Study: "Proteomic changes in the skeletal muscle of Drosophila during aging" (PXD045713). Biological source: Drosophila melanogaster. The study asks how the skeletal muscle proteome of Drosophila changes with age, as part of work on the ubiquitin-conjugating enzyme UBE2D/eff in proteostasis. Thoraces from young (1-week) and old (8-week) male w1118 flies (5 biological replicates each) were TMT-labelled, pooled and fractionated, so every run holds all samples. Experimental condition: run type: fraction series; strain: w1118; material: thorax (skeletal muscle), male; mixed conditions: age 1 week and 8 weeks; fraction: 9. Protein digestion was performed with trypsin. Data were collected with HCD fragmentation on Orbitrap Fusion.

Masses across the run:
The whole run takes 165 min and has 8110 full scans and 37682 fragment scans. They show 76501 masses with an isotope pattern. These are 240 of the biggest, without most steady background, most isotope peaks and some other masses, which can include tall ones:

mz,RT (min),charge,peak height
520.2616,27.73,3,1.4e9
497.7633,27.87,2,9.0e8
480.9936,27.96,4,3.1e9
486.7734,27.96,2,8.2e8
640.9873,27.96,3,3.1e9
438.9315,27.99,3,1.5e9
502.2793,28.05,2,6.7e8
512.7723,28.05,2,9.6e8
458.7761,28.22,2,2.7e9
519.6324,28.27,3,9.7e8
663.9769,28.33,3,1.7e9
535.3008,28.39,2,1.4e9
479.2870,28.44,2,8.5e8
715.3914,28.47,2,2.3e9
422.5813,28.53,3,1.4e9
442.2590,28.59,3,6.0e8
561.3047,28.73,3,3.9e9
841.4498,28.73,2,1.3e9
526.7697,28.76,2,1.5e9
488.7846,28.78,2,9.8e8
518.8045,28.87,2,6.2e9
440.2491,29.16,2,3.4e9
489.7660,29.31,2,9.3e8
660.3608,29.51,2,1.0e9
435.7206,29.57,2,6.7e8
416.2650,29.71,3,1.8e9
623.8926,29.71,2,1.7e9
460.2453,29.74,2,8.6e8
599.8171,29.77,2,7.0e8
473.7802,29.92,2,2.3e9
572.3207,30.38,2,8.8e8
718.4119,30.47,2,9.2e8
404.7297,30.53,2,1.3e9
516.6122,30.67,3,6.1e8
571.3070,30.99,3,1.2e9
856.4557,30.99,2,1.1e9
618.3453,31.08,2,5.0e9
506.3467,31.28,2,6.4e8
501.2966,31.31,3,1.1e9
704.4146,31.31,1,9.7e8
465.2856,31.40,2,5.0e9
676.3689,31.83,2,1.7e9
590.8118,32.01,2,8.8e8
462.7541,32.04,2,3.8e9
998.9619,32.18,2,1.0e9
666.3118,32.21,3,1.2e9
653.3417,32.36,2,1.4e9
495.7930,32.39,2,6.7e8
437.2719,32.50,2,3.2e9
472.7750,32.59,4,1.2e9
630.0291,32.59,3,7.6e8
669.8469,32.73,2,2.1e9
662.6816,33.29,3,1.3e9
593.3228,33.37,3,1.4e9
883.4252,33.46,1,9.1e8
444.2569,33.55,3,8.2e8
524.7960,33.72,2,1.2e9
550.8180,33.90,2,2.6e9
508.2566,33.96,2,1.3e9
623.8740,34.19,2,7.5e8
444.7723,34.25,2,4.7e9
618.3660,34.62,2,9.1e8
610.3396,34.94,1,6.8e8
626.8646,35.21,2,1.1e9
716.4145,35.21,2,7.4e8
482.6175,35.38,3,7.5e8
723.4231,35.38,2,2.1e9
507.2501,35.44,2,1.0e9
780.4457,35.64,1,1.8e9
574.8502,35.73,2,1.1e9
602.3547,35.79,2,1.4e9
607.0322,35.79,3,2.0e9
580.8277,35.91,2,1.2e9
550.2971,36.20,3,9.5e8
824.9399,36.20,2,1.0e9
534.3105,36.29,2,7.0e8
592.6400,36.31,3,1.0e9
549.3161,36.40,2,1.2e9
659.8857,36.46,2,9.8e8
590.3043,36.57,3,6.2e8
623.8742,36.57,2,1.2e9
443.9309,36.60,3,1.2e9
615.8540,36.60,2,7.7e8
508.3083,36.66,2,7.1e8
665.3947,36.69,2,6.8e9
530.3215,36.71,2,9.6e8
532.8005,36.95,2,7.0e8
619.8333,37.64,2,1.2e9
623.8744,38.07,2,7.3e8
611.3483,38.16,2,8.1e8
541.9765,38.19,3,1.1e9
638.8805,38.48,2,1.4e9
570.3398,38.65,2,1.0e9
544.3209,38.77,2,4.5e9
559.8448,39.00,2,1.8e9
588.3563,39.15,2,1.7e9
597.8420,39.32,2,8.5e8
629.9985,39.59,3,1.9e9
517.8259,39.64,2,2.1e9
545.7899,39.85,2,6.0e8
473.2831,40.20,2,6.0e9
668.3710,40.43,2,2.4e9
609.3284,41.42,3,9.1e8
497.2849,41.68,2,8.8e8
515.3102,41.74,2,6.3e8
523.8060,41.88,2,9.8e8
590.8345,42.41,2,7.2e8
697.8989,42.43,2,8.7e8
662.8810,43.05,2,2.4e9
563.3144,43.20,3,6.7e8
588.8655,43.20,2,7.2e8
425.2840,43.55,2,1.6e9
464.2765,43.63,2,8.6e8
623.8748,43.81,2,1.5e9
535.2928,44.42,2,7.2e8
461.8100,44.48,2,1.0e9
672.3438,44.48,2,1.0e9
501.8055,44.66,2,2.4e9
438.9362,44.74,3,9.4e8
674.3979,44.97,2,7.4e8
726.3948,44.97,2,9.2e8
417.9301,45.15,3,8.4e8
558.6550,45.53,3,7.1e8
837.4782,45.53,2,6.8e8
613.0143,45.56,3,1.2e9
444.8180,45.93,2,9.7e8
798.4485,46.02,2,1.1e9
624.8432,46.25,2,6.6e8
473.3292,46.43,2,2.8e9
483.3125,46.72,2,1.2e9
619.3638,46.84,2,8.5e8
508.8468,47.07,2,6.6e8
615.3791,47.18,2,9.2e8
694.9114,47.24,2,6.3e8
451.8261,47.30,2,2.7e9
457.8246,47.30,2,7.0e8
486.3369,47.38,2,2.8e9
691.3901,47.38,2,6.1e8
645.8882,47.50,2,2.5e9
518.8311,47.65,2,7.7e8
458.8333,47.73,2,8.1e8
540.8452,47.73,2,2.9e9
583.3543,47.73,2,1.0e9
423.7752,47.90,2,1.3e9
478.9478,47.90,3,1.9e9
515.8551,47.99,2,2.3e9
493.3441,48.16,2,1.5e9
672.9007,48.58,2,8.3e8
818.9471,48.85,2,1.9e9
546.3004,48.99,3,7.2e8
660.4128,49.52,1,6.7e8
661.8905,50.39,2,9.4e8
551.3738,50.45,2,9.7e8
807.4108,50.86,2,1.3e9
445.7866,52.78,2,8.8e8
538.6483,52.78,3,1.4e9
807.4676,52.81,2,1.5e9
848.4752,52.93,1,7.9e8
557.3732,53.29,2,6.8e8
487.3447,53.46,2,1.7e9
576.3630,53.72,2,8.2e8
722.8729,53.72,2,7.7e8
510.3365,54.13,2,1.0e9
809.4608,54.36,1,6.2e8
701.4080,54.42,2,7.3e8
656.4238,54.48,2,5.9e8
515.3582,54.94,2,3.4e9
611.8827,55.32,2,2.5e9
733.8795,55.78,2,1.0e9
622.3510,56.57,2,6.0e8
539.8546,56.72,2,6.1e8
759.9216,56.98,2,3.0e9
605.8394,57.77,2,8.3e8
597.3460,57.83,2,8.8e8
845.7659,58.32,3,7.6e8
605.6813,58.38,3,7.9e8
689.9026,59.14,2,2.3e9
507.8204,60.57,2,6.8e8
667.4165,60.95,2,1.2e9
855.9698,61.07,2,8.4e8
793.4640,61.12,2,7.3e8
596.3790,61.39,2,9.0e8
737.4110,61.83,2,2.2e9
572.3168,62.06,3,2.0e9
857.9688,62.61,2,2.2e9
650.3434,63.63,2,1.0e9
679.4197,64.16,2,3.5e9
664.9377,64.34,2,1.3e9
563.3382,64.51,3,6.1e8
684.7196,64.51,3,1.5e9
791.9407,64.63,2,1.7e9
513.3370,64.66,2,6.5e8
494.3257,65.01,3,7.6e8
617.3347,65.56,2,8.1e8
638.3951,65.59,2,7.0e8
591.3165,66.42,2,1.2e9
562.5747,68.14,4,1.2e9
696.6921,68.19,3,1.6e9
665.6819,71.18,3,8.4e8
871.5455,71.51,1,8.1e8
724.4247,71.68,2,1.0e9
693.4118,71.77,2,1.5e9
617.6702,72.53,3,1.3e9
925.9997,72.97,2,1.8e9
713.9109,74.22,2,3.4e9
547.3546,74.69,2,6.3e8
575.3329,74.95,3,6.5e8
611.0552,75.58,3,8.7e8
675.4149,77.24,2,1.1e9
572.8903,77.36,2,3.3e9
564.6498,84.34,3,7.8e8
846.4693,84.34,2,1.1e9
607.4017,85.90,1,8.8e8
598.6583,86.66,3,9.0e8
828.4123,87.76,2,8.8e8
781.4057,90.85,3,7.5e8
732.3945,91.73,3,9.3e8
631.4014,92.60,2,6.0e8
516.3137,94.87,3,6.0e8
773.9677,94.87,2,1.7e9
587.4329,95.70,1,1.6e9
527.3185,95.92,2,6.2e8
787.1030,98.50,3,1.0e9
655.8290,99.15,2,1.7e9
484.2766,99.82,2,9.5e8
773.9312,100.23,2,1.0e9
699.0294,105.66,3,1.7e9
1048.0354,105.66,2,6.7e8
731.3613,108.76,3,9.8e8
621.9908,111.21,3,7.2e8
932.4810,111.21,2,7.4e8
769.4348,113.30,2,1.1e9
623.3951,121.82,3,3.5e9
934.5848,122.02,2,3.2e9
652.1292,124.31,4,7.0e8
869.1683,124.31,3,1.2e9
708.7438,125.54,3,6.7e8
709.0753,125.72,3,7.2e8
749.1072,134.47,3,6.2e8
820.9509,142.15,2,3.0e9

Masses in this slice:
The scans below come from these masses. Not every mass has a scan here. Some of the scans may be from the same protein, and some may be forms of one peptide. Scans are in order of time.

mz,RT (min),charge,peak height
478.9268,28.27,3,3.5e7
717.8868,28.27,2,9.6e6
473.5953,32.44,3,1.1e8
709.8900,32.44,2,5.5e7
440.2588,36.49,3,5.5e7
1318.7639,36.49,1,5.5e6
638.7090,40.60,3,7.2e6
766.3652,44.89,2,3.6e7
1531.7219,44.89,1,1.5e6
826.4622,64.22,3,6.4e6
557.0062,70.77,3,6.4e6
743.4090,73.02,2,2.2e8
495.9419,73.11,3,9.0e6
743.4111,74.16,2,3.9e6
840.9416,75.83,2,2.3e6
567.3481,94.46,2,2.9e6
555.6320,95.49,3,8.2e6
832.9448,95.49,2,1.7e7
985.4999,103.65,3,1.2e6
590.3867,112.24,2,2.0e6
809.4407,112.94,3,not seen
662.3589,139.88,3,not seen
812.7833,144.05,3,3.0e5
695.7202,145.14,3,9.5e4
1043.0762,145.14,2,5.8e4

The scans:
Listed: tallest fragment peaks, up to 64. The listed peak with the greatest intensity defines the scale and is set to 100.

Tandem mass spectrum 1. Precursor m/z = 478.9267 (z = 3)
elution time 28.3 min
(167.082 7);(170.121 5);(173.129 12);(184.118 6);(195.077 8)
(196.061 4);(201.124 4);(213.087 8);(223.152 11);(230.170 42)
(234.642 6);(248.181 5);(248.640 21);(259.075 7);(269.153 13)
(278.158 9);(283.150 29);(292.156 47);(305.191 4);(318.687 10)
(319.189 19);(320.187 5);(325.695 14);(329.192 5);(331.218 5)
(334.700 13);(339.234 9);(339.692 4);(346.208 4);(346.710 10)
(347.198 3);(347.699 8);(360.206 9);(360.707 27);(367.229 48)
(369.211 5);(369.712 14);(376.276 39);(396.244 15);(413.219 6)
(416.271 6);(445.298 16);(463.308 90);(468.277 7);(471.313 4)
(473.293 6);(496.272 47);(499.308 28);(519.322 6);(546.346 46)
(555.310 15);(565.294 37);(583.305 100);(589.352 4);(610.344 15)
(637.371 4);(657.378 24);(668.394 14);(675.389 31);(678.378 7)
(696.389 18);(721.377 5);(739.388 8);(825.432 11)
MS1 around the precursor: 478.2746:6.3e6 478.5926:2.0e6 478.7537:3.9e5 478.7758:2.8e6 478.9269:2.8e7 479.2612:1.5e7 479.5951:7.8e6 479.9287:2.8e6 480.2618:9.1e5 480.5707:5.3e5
Marked peaks:
173.129	int SI-CO
184.118	b1++
201.124	int SI
223.152	y2-H2O++
230.170	intact tag
248.640	b2++
283.150	b3-H2O++
292.156	b3++
339.234	a1+
339.692	b4-H2O++
367.229	b1+
376.276	y1+
413.219	b5++
445.298	y2-H2O+
463.308	y2+
468.277	a2+
496.272	b2+
546.346	y3-CH4SO+
555.310	a3+
565.294	b3-H2O+
583.305	b3+
610.344	y3+
668.394	a4+
675.389	y4-CH4SO+
678.378	b4-H2O+
696.389	b4+
721.377	y4-H2O+
739.388	y4+
825.432	b5+
Top hit: (tmt)-HESIEM(ox)SK(tmt)
P(correct): 0.99
Source protein: Transporter (CG1732, Q6NND1)

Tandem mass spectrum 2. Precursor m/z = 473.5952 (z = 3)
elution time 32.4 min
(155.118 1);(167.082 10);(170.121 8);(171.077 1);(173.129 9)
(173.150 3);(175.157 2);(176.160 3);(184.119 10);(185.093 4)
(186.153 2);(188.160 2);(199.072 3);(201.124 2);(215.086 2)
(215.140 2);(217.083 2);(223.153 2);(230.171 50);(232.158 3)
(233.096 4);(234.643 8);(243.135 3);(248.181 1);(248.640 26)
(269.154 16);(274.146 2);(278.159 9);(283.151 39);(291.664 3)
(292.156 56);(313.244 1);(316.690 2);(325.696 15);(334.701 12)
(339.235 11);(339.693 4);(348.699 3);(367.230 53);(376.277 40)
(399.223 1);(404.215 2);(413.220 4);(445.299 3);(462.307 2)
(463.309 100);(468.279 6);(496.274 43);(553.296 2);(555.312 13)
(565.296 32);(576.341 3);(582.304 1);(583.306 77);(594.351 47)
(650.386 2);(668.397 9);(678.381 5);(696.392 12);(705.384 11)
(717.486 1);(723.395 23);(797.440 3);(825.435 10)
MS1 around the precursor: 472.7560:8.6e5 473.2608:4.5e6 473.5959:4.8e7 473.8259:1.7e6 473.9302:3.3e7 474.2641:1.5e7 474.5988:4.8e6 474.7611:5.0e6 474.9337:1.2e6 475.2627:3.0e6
Against scan 1, this peptide measures about 15.99 Da lighter. Recurring here: scan 1's b2++, b3+, b3++, b4+, b5+, b5++, y1+ and y2+. Moved by the same mass: scan 1's y3+ to 594.351, y4+ to 723.395.
Marked peaks:
173.129	int SI-CO
184.119	b1++
199.072	int ES-H2O
201.124	int SI
215.140	int IE-CO
217.083	int ES
223.153	y2-H2O++
230.171	intact tag
232.158	y2++
243.135	int IE
248.640	b2++
283.151	b3-H2O++
292.156	b3++
339.235	a1+
339.693	b4-H2O++
348.699	b4++
367.230	b1+
376.277	y1+
404.215	b5-H2O++
413.220	b5++
445.299	y2-H2O+
463.309	y2+
468.279	a2+
496.274	b2+
555.312	a3+
565.296	b3-H2O+
576.341	y3-H2O+
583.306	b3+
594.351	y3+
668.397	a4+
678.381	b4-H2O+
696.392	b4+
705.384	y4-H2O+
723.395	y4+
797.440	a5+
825.435	b5+
Top hit: (tmt)-HESIEMSK(tmt)
P(correct): 0.99
Source protein: Transporter (CG1732, Q6NND1)

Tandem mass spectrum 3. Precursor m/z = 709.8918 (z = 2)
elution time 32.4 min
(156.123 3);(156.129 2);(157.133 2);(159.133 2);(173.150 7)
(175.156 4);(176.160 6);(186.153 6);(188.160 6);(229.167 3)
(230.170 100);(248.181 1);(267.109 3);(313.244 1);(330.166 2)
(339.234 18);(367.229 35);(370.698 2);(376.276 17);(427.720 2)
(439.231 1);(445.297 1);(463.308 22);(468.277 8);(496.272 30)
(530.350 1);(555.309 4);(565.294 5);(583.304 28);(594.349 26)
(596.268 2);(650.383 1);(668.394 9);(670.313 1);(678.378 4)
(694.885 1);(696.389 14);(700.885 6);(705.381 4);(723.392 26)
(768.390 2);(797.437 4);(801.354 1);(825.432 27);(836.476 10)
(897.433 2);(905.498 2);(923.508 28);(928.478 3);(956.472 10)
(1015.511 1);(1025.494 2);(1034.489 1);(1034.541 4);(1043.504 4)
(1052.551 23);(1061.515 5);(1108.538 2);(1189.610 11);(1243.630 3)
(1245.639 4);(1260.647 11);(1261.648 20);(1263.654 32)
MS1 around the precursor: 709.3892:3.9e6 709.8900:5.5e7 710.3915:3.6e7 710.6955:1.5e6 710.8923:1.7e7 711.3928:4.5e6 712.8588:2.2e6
The same neutral mass as scan 2, at another charge and at about the same time. Recurring here: scan 2's b2+, b3+, b4+, b5+, y1+, y2+, y3+ and y4+.
Marked peaks:
230.170	intact tag
330.166	int ESI
339.234	a1+
367.229	b1+
376.276	y1+
445.297	y2-H2O+
463.308	y2+
468.277	a2+
496.272	b2+
555.309	a3+
565.294	b3-H2O+
583.304	b3+
594.349	y3+
668.394	a4+
678.378	b4-H2O+
696.389	b4+
700.885	prec-H2O++
705.381	y4-H2O+
723.392	y4+
797.437	a5+
825.432	b5+
836.476	y5+
905.498	y6-H2O+
923.508	y6+
928.478	a6+
956.472	b6+
1015.511	a7+
1025.494	b7-H2O+
1034.541	y7-H2O+
1043.504	b7+
1052.551	y7+
Top hit: (tmt)-HESIEMSK(tmt)
P(correct): 0.99
Source protein: Transporter (CG1732, Q6NND1)

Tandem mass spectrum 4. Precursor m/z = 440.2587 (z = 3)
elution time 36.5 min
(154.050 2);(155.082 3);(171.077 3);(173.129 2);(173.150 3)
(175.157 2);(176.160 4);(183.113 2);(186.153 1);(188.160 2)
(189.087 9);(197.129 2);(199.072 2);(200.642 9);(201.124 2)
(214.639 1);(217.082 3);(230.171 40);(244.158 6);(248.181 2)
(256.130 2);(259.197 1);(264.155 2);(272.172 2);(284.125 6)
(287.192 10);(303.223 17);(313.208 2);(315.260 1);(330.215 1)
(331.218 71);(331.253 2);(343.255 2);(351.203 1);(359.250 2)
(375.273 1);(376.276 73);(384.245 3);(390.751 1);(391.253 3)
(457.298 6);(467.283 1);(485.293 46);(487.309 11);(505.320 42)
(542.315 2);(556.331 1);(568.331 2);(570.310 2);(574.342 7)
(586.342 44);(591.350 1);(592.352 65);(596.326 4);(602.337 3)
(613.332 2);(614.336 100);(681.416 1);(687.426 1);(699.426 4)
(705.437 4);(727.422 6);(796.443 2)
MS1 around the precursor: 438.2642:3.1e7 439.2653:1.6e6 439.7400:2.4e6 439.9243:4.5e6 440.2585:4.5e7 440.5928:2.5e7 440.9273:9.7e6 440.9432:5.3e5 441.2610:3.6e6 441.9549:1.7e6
Marked peaks:
155.082	int PG
173.129	int LS-CO
183.113	int LS-H2O
189.087	int SE-CO
199.072	int SE-H2O
201.124	int LS
217.082	int SE
230.171	intact tag
244.158	y2-H2O++
284.125	int PGE
303.223	a1+
331.218	b1+
359.250	y1-NH3+
376.276	y1+
457.298	a3+
467.283	b3-H2O+
485.293	b3+
487.309	y2-H2O+
505.320	y2+
574.342	y3-H2O+
586.342	a4+
592.352	y3+
596.326	b4-H2O+
614.336	b4+
687.426	y4-H2O+
699.426	a5+
705.437	y4+
727.422	b5+
796.443	b6-H2O+
Top hit: (tmt)-TPGELSEK(tmt)
P(correct): 0.99
Source protein: Transporter (CG1732, Q6NND1)

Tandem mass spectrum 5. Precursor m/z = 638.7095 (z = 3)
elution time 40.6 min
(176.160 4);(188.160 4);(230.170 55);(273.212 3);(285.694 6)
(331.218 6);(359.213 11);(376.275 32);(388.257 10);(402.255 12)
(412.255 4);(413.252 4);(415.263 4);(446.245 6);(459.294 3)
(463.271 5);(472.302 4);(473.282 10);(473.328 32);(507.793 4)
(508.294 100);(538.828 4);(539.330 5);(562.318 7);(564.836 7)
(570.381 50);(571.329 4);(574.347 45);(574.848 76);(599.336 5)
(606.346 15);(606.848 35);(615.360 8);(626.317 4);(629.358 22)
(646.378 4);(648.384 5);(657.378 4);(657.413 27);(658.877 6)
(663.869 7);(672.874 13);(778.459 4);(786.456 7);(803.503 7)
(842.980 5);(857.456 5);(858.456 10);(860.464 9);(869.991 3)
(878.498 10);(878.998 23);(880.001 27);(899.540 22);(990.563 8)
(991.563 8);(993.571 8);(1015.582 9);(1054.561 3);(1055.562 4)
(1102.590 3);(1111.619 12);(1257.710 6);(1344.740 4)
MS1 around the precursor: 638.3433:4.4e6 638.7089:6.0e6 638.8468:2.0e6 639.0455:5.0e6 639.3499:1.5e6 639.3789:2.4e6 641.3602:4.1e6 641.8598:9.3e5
Marked peaks:
230.170	intact tag
285.694	y3++
331.218	a1+
359.213	b1+
376.275	y1+
402.255	b3++
446.245	b2+
473.328	y2+
508.294	b5++
564.836	b6++
570.381	y3+
629.358	b7++
657.378	int SK(tmt)PD
657.413	y4+
663.869	b8-H2O++
672.874	b8++
778.459	y10++
786.456	y5+
803.503	b3+
899.540	y6+
1015.582	b5+
1111.619	y8+
1257.710	b7+
1344.740	b8+
Top hit: (tmt)-ESK(tmt)PDIESPPK(tmt)
P(correct): 0.99
Source protein: Relative of woc, isoform C (row, A0A0B4KER0)

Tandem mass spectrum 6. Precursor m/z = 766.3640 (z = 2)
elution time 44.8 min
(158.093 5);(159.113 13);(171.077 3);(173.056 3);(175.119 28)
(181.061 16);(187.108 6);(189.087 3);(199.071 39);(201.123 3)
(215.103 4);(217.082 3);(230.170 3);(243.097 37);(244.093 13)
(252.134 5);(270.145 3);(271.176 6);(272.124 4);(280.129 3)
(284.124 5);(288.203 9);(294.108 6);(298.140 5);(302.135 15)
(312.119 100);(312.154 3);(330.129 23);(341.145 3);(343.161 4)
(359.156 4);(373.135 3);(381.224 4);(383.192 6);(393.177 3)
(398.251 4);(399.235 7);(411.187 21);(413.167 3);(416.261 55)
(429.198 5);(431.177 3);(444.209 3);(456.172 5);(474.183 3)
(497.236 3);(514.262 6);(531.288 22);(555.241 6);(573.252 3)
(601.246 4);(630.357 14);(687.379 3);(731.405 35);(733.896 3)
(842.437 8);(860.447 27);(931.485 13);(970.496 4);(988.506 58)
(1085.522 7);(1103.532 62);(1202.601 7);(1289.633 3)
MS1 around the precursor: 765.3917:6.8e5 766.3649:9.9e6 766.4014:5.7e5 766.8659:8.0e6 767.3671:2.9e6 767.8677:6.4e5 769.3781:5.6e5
Marked peaks:
158.093	y1-NH3+
159.113	int SV-CO
173.056	int DG
175.119	y1+
187.108	int SV
189.087	int ES-CO
199.071	int ES-H2O
201.123	int TV
215.103	a2+
217.082	int ES
243.097	b2+
244.093	int DQ
271.176	y2-NH3+
272.124	int VDG
288.203	y2+
302.135	a3+
312.119	b3-H2O+
330.129	b3+
343.161	int VDQ
359.156	int SVDG
373.135	int DGAE
398.251	y3-H2O+
399.235	y3-NH3+
411.187	b4-H2O+
416.261	y3+
429.198	b4+
431.177	int ESVD
444.209	int TVDQ
514.262	y4-NH3+
531.288	y4+
573.252	a6+
601.246	b6+
630.357	y5+
731.405	y6+
842.437	y7-H2O+
860.447	y7+
931.485	y8+
970.496	y9-H2O+
988.506	y9+
1085.522	y10-H2O+
1103.532	y10+
1202.601	y11+
1289.633	y12+
Top hit: (ac)-AESVDGAETVDQIR
P(correct): 0.99
Source protein: LP10922p (Dmel\CG5618, Q9VPH6)

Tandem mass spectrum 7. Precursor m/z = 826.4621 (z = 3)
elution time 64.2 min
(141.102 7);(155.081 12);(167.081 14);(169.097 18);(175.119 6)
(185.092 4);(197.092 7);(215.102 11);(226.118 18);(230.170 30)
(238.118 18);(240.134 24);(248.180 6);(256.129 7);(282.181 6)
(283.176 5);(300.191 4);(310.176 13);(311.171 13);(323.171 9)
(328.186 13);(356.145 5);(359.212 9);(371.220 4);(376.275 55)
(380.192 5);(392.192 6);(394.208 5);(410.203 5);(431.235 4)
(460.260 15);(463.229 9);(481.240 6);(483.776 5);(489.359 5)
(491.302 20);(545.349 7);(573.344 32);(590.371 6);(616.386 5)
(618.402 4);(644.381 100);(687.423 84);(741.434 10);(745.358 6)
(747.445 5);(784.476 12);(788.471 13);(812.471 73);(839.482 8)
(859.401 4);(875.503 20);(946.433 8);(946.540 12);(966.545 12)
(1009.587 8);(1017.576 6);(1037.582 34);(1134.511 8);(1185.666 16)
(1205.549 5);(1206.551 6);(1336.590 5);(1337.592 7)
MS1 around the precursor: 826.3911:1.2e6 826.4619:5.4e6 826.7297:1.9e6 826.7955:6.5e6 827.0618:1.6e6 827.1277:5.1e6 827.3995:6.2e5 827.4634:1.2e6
Marked peaks:
141.102	int AP-CO
155.081	int PG
167.081	int PS-H2O
169.097	int AP
185.092	int PS
215.102	int VD
226.118	int APG
230.170	intact tag
238.118	int APS-H2O
240.134	int APA
256.129	int APS
282.181	int LAP
311.171	int APAA
323.171	int PAPG
359.212	b1+
376.275	y1+
394.208	int PAPGA
410.203	int PGAPS
460.260	b2+
481.240	int PGAPSA
491.302	y2+
545.349	a3+
573.344	b3+
590.371	y3+
616.386	a4+
644.381	b4+
687.423	y4+
741.434	b5+
784.476	a6+
788.471	y5+
812.471	b6+
875.503	y6+
946.540	y7+
966.545	b8+
1009.587	a9+
1017.576	y8+
1037.582	b9+
1185.666	y10+
Top hit: (tmt)-ETLAPAPGAPSAPAAASTPVDK(tmt)
P(correct): 0.99
Source protein: Otefin (Ote, P20240)

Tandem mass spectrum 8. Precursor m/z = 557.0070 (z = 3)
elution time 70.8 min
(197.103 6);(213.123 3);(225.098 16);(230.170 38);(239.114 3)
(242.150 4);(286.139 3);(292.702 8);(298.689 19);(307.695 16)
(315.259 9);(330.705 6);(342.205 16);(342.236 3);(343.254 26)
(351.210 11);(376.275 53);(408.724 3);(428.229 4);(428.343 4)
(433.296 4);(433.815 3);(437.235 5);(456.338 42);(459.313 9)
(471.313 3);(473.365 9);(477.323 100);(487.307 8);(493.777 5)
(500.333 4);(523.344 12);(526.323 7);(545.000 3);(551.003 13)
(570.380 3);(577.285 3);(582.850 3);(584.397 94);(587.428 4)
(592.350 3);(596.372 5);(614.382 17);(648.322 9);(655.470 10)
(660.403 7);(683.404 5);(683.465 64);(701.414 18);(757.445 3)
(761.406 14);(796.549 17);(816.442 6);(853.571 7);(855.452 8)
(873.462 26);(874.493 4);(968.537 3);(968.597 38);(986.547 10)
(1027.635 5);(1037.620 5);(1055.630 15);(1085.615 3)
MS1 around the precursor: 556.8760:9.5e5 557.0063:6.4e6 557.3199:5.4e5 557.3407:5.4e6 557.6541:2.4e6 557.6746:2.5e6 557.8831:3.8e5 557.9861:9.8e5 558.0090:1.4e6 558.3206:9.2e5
Marked peaks:
197.103	int SH-CO
225.098	int SH
230.170	intact tag
239.114	int HT
242.150	int IQ
286.139	int LGD
298.689	y3-H2O++
307.695	y3++
315.259	a1+
342.205	y4-H2O++
343.254	b1+
351.210	y4++
376.275	y1+
408.724	y5++
428.229	y6-H2O++
428.343	a2+
437.235	y6++
456.338	b2+
459.313	y2-H2O+
477.323	y2+
493.777	y7++
551.003	prec-H2O+++
584.397	b3+
596.372	y3-H2O+
614.382	y3+
655.470	a4+
683.404	y4-H2O+
683.465	b4+
701.414	y4+
796.549	b5+
816.442	y5+
853.571	b6+
855.452	y6-H2O+
873.462	y6+
968.537	y7-H2O+
968.597	b7+
986.547	y7+
1027.635	a8+
1037.620	b8-H2O+
1055.630	b8+
1085.615	y8+
Top hit: (tmt)-LIQVLGDSHTK(tmt)
P(correct): 0.99
Source protein: Lethal (3) 80Fj, isoform A (l(3)80Fj, Q7PLL6)

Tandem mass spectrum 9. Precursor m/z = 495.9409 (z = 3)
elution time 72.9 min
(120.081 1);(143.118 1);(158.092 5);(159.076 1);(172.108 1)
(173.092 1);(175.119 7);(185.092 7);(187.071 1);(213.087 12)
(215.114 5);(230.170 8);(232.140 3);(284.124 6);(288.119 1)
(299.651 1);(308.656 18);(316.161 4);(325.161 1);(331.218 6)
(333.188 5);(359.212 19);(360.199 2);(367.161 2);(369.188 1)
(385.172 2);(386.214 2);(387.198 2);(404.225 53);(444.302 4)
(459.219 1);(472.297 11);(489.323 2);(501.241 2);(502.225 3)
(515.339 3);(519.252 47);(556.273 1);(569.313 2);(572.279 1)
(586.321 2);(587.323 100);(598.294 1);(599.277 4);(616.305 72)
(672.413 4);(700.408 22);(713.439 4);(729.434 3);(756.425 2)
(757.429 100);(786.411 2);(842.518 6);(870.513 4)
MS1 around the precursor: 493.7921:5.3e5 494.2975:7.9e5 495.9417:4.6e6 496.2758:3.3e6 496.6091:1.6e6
Marked peaks:
158.092	y1-NH3+
159.076	int TG
173.092	int AT
175.119	y1+
185.092	int PD-CO
187.071	int DA
213.087	int PD
215.114	y2-NH3+
230.170	intact tag
232.140	y2+
284.124	int PDA
288.119	int DAT
299.651	y6-H2O++
308.656	y6++
316.161	y3-NH3+
331.218	a1+
333.188	y3+
359.212	b1+
385.172	int PDAT
386.214	y4-H2O+
387.198	y4-NH3+
404.225	y4+
444.302	a2+
472.297	b2+
501.241	y5-H2O+
502.225	y5-NH3+
519.252	y5+
569.313	b3-H2O+
587.323	b3+
598.294	y6-H2O+
599.277	y6-NH3+
616.305	y6+
672.413	a4+
700.408	b4+
729.434	a5+
757.429	b5+
786.411	y8+
842.518	a6+
870.513	b6+
Top hit: (tmt)-EIDIGIPDATGR
P(correct): 0.99
Source protein: Transitional endoplasmic reticulum ATPase TER94 (TER94, Q7KN62)

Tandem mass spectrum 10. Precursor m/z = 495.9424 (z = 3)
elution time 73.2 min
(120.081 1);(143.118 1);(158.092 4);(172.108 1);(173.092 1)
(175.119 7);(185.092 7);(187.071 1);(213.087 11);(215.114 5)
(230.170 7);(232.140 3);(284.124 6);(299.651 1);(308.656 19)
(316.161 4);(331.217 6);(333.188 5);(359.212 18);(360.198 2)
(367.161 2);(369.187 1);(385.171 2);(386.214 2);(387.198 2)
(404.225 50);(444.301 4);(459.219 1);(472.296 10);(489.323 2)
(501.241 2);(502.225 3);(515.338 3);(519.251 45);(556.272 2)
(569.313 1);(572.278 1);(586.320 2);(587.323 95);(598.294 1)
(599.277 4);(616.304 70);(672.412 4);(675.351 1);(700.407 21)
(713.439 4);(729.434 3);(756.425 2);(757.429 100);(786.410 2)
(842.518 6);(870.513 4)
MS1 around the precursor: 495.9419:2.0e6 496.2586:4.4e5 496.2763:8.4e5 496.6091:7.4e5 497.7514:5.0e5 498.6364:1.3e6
Same precursor as scan 9 and at about the same time. The peaks in common include scan 9's y1+, y2+, y3+, y4+, y5+, y6+, y6++ and y8+.
Marked peaks:
158.092	y1-NH3+
173.092	int AT
175.119	y1+
185.092	int PD-CO
187.071	int DA
213.087	int PD
215.114	y2-NH3+
230.170	intact tag
232.140	y2+
284.124	int PDA
299.651	y6-H2O++
308.656	y6++
316.161	y3-NH3+
331.217	a1+
333.188	y3+
359.212	b1+
385.171	int PDAT
386.214	y4-H2O+
387.198	y4-NH3+
404.225	y4+
444.301	a2+
472.296	b2+
501.241	y5-H2O+
502.225	y5-NH3+
519.251	y5+
569.313	b3-H2O+
587.323	b3+
598.294	y6-H2O+
599.277	y6-NH3+
616.304	y6+
672.412	a4+
700.407	b4+
729.434	a5+
757.429	b5+
786.410	y8+
842.518	a6+
870.513	b6+
Top hit: (tmt)-EIDIGIPDATGR
P(correct): 0.99
Source protein: Transitional endoplasmic reticulum ATPase TER94 (TER94, Q7KN62)

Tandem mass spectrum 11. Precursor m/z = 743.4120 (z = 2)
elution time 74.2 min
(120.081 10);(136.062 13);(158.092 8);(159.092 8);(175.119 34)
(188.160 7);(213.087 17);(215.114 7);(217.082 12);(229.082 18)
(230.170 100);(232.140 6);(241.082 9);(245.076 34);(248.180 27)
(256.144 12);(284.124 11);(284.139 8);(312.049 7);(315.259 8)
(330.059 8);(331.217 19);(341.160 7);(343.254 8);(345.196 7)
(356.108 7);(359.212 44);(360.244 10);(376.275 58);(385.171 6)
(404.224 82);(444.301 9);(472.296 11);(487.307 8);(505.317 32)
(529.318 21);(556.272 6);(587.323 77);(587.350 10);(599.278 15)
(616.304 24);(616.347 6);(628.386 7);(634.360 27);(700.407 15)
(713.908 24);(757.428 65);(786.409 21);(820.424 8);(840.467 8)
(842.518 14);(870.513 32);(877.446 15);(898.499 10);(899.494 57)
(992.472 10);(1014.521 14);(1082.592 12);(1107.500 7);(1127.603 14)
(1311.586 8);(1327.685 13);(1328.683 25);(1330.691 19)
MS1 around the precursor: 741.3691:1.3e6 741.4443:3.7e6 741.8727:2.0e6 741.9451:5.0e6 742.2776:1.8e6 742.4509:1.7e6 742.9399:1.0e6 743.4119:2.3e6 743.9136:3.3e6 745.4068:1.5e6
The same neutral mass as scan 10, in a different charge state. The peaks in common include that scan's b4+, b5+, b6+, y1+, y2+, y4+, y6+ and y8+.
Marked peaks:
158.092	y1-NH3+
175.119	y1+
213.087	int PD
215.114	y2-NH3+
230.170	intact tag
232.140	y2+
284.124	int PDA
331.217	a1+
359.212	b1+
385.171	int PDAT
404.224	y4+
444.301	a2+
472.296	b2+
587.323	b3+
599.278	y6-NH3+
616.304	y6+
700.407	b4+
757.428	b5+
786.409	y8+
842.518	a6+
870.513	b6+
899.494	y9+
1014.521	y10+
1082.592	b8+
1127.603	y11+
Top hit: (tmt)-EIDIGIPDATGR
P(correct): 0.99
Source protein: Transitional endoplasmic reticulum ATPase TER94 (TER94, Q7KN62)

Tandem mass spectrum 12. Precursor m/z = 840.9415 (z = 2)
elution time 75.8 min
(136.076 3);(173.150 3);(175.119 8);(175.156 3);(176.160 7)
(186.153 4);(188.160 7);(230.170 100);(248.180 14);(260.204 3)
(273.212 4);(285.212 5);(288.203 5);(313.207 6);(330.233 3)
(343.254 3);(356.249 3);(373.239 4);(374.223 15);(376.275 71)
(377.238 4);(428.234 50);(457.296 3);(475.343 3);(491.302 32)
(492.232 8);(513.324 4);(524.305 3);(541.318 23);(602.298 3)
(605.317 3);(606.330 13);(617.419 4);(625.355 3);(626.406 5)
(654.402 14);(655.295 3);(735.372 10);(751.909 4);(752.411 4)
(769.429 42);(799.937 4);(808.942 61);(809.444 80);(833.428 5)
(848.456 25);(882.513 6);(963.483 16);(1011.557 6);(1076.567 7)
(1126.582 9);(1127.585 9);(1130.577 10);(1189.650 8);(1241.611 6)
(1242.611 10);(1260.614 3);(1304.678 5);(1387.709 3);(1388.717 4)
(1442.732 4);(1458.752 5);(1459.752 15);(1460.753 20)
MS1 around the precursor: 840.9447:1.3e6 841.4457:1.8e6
Marked peaks:
230.170	intact tag
376.275	y1+
428.234	b2-CH4SO+
491.302	y2+
492.232	b2+
541.318	b3-CH4SO+
605.317	b3+
606.330	y3+
654.402	b4-CH4SO+
735.372	y4+
769.429	b5-CH4SO+
808.942	prec-CH4SO++
809.444	prec-CH4SO++ M+1
833.428	b5+
848.456	y5+
882.513	b6-CH4SO+
963.483	y6+
1011.557	b7-CH4SO+
1076.567	y7+
1126.582	b8-CH4SO+
1127.585	b8-CH4SO+ M+1
1189.650	y8+
1241.611	b9-CH4SO+
1304.678	y9+
Top hit: (tmt)-M(ox)DLIDLEDDK(tmt)
P(correct): 0.99
Source protein: Transitional endoplasmic reticulum ATPase TER94 (TER94, Q7KN62)

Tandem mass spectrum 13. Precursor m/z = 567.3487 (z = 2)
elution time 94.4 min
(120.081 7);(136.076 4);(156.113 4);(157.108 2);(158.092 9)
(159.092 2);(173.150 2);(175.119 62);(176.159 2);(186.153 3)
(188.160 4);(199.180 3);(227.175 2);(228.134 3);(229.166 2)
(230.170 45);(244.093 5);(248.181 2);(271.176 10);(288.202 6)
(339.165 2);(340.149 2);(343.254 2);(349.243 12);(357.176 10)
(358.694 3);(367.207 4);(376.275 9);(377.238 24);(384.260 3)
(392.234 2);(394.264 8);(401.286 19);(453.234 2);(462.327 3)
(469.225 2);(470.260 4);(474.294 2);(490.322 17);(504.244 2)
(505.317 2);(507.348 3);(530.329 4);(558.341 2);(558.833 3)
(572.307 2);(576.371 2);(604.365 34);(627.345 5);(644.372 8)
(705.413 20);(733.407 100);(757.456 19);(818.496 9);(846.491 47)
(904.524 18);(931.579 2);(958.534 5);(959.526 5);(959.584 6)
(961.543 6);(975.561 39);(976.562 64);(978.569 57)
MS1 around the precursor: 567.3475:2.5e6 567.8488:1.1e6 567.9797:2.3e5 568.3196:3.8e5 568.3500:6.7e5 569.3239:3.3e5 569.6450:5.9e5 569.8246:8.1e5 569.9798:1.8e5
Marked peaks:
120.081	Imm-F
157.108	y1-H2O+
158.092	y1-NH3+
175.119	y1+
199.180	int LI-CO
227.175	int LI
228.134	int LN
230.170	intact tag
244.093	int NE
271.176	y2-NH3+
288.202	y2+
339.165	int LNE-H2O
349.243	a1+
357.176	int LNE
377.238	b1+
384.260	y3-NH3+
401.286	y3+
462.327	a2+
470.260	int LNEL
490.322	b2+
530.329	y4+
558.341	prec-H2O++
558.833	prec-NH3++
576.371	a3+
604.365	b3+
627.345	y5-NH3+
644.372	y5+
705.413	a4+
733.407	b4+
757.456	y6+
818.496	a5+
846.491	b5+
931.579	a6+
959.584	b6+
Top hit: (tmt)-FLNELIR
P(correct): 0.95
Source protein: Golgi-localized, gamma-adaptin ear containing, ARF binding protein (Gga, Q9W329)

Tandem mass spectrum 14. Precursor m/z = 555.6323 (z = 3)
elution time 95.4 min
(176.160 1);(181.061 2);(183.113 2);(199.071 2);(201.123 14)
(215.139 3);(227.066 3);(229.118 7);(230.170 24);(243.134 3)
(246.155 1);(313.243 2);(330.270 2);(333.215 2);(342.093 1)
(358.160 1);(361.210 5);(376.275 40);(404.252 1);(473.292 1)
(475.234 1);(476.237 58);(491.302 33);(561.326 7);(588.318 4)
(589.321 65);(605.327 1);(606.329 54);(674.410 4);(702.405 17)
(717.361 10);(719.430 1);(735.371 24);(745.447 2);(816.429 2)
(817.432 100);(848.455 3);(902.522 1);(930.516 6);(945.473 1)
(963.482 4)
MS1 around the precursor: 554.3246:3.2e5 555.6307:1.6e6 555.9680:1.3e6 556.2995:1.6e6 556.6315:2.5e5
Against scan 12, the neutral mass is about 15.99 Da lighter. Recurring here: that scan's y1+, y2+, y3+, y4+, y5+ and y6+. Shifted by that mass: scan 12's b2+ to 476.237, b3+ to 589.321, b5+ to 817.432.
Marked peaks:
201.123	int DL-CO
215.139	int LE-CO
229.118	int DL
230.170	intact tag
243.134	int LE
246.155	y2++
333.215	a1+
358.160	int DLE
361.210	b1+
376.275	y1+
473.292	y2-H2O+
476.237	b2+
491.302	y2+
561.326	a3+
588.318	y3-H2O+
589.321	b3+
606.329	y3+
674.410	a4+
702.405	b4+
717.361	y4-H2O+
735.371	y4+
817.432	b5+
848.455	y5+
902.522	a6+
930.516	b6+
945.473	y6-H2O+
963.482	y6+
Top hit: (tmt)-MDLIDLEDDK(tmt)
P(correct): 0.99
Source protein: Transitional endoplasmic reticulum ATPase TER94 (TER94, Q7KN62)

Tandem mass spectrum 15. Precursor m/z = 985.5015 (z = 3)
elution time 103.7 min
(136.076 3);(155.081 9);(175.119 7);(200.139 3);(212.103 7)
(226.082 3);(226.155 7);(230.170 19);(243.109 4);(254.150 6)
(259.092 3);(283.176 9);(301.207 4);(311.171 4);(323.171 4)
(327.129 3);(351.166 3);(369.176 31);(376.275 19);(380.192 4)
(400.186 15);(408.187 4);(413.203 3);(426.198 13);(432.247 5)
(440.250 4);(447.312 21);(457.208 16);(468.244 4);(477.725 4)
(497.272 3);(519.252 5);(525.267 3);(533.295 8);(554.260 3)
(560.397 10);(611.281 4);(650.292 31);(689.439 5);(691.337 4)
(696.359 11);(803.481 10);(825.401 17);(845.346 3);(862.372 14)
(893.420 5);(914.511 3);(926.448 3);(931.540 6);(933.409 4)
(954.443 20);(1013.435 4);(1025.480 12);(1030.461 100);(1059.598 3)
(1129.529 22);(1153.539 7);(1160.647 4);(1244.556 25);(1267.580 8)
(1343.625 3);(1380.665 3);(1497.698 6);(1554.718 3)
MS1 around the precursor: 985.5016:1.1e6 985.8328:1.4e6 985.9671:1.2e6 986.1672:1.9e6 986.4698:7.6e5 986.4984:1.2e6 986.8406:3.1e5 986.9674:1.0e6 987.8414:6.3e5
Marked peaks:
136.076	Imm-Y
230.170	intact tag
301.207	b1+
376.275	y1+
432.247	b2+
447.312	y2+
533.295	b3+
560.397	y3+
689.439	y4+
696.359	b4+
803.481	y5+
825.401	b5+
914.511	y6-NH3+
926.448	a6+
931.540	y6+
954.443	b6+
1025.480	b7+
1059.598	y7+
1153.539	b8+
1160.647	y8+
1267.580	b9+
1380.665	b10+
Top hit: (tmt)-AMTYEEAQNIIDDATQQNEIAK(tmt)
P(correct): 0.99
Source protein: Exosome complex exonuclease RRP44 (Dis3-RA, I1WYH0)

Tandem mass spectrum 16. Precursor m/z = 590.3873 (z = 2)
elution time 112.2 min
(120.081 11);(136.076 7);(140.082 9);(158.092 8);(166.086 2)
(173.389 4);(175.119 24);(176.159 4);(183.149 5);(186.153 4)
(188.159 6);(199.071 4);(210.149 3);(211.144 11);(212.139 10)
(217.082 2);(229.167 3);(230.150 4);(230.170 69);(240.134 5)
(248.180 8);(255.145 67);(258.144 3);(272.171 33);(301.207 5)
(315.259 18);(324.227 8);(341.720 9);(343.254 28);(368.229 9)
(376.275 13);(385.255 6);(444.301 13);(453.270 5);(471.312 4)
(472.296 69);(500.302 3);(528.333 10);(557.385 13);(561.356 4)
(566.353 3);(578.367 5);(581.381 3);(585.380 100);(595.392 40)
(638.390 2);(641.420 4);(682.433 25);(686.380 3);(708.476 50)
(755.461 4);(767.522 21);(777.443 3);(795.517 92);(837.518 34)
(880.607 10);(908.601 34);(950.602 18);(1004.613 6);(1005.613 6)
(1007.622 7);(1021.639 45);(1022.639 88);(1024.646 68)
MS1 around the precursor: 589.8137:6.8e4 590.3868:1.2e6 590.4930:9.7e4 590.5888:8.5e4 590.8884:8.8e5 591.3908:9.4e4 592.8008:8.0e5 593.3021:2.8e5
Marked peaks:
158.092	y1-NH3+
175.119	y1+
183.149	int LP-CO
211.144	int LP
230.170	intact tag
255.145	y2-NH3+
272.171	y2+
315.259	a1+
324.227	int LPL
343.254	b1+
368.229	y3-NH3+
385.255	y3+
444.301	a2+
453.270	int ELPL
472.296	b2+
557.385	a3+
578.367	y5-NH3+
581.381	prec-H2O++
585.380	b3+
595.392	y5+
682.433	b4+
708.476	y6+
767.522	a5+
795.517	b5+
837.518	y7+
880.607	a6+
908.601	b6+
Top hit: (tmt)-LELPLLPR
P(correct): 0.99
Source protein: RE08678p (CG13398, Q8MT60)

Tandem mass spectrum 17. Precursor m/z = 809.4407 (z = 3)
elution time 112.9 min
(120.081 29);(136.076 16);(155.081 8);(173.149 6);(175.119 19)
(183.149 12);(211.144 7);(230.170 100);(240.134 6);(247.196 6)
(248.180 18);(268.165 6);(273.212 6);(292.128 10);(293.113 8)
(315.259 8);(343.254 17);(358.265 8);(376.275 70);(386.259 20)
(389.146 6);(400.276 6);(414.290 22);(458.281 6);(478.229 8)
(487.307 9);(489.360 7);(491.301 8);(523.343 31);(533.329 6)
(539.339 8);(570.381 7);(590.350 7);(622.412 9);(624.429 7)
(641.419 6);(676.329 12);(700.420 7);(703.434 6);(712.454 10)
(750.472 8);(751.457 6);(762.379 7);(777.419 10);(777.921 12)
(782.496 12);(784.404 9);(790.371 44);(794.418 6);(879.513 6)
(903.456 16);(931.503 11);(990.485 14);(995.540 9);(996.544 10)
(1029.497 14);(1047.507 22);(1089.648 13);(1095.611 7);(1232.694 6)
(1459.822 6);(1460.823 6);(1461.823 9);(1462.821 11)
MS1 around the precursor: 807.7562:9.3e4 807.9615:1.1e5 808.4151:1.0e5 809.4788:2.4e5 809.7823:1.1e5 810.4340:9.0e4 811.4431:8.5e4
Marked peaks:
120.081	Imm-F
230.170	intact tag
315.259	a1+
343.254	b1+
358.265	y1-H2O+
376.275	y1+
400.276	b2+
487.307	b3+
523.343	y2+
700.420	b5+
750.472	y4+
879.513	y5+
931.503	b8+
1089.648	y7+
Top hit: (tmt)-LGSVNSSGM(ox)GTTPLENLFK(tmt)
P(correct): 0.95
Source protein: Uncharacterized protein (tono, Q8IQJ5)

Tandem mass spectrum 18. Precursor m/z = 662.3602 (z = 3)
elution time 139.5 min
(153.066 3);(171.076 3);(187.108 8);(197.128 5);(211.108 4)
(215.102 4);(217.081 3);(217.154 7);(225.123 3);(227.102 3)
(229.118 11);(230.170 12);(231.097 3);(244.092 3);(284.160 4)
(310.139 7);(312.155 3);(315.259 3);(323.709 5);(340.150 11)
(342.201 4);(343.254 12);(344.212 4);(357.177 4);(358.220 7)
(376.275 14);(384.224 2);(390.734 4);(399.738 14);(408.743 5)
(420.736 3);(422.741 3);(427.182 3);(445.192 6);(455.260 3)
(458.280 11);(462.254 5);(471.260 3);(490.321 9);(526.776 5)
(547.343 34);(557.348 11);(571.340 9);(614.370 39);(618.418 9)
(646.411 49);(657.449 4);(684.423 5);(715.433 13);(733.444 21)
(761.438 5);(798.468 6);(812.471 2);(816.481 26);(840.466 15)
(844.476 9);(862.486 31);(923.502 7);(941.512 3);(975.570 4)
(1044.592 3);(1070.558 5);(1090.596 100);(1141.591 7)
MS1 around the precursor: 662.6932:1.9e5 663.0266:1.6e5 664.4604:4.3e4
Marked peaks:
462.254	y6-H2O++
471.260	y6++
715.433	b5+
798.468	b6-H2O+
812.471	y5+
816.481	b6+
923.502	y6-H2O+
941.512	y6+
1044.592	b8+
Top hit: (tmt)-ESVLGTIDEAM(ox)FAK(tmt)
P(correct): 0.60
Lower-ranked matches: anything else, probability 0.40
Source protein: Golgi-localized, gamma-adaptin ear containing, ARF binding protein (Gga, Q9W329), if the peptide is right

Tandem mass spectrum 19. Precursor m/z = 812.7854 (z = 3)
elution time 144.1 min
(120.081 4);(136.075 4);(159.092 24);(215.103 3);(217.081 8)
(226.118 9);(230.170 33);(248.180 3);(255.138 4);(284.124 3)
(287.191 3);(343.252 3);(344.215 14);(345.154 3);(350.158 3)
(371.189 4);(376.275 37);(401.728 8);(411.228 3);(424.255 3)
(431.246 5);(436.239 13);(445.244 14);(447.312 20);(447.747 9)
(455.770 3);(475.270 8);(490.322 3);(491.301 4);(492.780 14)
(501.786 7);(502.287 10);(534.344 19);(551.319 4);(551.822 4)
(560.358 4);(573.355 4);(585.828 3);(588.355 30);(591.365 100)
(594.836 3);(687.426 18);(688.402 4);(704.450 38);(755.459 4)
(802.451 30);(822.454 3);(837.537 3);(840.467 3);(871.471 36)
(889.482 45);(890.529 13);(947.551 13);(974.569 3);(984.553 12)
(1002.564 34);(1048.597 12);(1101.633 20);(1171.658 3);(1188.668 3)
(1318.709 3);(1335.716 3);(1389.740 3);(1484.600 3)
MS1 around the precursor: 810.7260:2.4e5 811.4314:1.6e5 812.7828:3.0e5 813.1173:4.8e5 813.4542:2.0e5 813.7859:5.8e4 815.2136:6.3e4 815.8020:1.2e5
Marked peaks:
159.092	Imm-W
215.103	int VD
217.081	int SE
230.170	intact tag
344.215	y5-NH3++
345.154	int TGW
376.275	y1+
447.312	y2+
475.270	b3+
534.344	y3+
551.319	y9-H2O++
551.822	y9-H2O++ M+1
560.358	a4+
573.355	y4-H2O+
588.355	b4+
591.365	y4+
687.426	b5+
704.450	y5+
802.451	b6+
871.471	b7-H2O+
889.482	b7+
890.529	y6+
947.551	y7+
974.569	a8+
984.553	b8-H2O+
1002.564	b8+
1048.597	y8+
1101.633	b9+
1188.668	b10+
1335.716	y11+
Top hit: (tmt)-SASLVDSLVSEATGWLGSAK(tmt)
P(correct): 0.99
Source protein: Synapse-associated protein of 47 kDa (Sap47, Q960T2)

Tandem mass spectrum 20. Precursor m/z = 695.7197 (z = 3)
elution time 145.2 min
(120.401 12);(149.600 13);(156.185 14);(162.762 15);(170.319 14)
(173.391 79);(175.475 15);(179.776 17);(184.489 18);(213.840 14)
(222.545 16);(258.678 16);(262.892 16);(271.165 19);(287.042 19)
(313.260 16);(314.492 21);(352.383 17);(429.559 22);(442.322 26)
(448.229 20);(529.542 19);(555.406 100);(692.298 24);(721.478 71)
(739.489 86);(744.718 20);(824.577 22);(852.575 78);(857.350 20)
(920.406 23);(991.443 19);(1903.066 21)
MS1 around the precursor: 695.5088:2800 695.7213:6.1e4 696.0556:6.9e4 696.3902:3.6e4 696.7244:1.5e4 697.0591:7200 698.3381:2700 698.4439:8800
Marked peaks:
442.322	b2+
448.229	y3+
555.406	b3+
692.298	y5+
721.478	b5-H2O+
739.489	b5+
824.577	a6+
852.575	b6+
920.406	y7+
991.443	y8+
Top hit: (tmt)-LVLPSLLEALDEDSWR
P(correct): 0.99
Source protein: Lethal (3) 80Fj, isoform A (l(3)80Fj, Q7PLL6)

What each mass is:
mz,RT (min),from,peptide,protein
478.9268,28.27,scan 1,(tmt)-HESIEM(ox)SK(tmt),Transporter (Q6NND1)
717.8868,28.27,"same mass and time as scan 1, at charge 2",(tmt)-HESIEM(ox)SK(tmt),Transporter (Q6NND1)
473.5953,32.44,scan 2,(tmt)-HESIEMSK(tmt),Transporter (Q6NND1)
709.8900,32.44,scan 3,(tmt)-HESIEMSK(tmt),Transporter (Q6NND1)
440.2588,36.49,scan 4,(tmt)-TPGELSEK(tmt),Transporter (Q6NND1)
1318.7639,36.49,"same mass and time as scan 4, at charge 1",(tmt)-TPGELSEK(tmt),Transporter (Q6NND1)
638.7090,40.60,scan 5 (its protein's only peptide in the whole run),(tmt)-ESK(tmt)PDIESPPK(tmt),row (rests on one peptide)
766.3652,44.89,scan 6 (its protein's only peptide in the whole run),(ac)-AESVDGAETVDQIR,LP10922p (Q9VPH6) (rests on one peptide)
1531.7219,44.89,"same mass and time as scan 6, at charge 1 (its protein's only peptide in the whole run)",(ac)-AESVDGAETVDQIR,LP10922p (Q9VPH6) (rests on one peptide)
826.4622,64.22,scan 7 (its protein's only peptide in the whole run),(tmt)-ETLAPAPGAPSAPAAASTPVDK(tmt),Ote (rests on one peptide)
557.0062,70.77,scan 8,(tmt)-LIQVLGDSHTK(tmt),l(3)80Fj
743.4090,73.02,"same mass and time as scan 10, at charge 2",(tmt)-EIDIGIPDATGR,TER94
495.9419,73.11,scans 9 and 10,(tmt)-EIDIGIPDATGR,TER94
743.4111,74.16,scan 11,(tmt)-EIDIGIPDATGR,TER94
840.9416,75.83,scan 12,(tmt)-M(ox)DLIDLEDDK(tmt),TER94
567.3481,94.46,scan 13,(tmt)-FLNELIR,Gga
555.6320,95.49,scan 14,(tmt)-MDLIDLEDDK(tmt),TER94
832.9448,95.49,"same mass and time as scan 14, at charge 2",(tmt)-MDLIDLEDDK(tmt),TER94
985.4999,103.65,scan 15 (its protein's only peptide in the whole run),(tmt)-AMTYEEAQNIIDDATQQNEIAK(tmt),Dis3-RA (rests on one peptide)
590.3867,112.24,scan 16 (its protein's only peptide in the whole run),(tmt)-LELPLLPR,RE08678p (Q8MT60) (rests on one peptide)
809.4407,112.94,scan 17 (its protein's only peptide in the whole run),(tmt)-LGSVNSSGM(ox)GTTPLENLFK(tmt),tono (rests on one peptide)
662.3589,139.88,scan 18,(tmt)-ESVLGTIDEAM(ox)FAK(tmt) (uncertain),"Gga, if the peptide is right"
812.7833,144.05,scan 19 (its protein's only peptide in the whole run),(tmt)-SASLVDSLVSEATGWLGSAK(tmt),Sap47 (rests on one peptide)
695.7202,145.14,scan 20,(tmt)-LVLPSLLEALDEDSWR,l(3)80Fj
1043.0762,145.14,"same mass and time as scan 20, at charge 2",(tmt)-LVLPSLLEALDEDSWR,l(3)80Fj

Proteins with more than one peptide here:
- Scans 1, 2, 3 and 4: 2 peptides of Transporter (CG1732, Q6NND1). These scans cover residues 18-25 and 597-604 of its 636 residues.
- Scans 8 and 20: 2 peptides of Lethal (3) 80Fj, isoform A (l(3)80Fj, Q7PLL6). These scans cover residues 1455-1470 and 1501-1511 of its 2630 residues.
- Scans 9, 10, 11, 12 and 14: 2 peptides of Transitional endoplasmic reticulum ATPase TER94 (TER94, Q7KN62). These scans cover residues 363-374 and 424-433 of its 801 residues.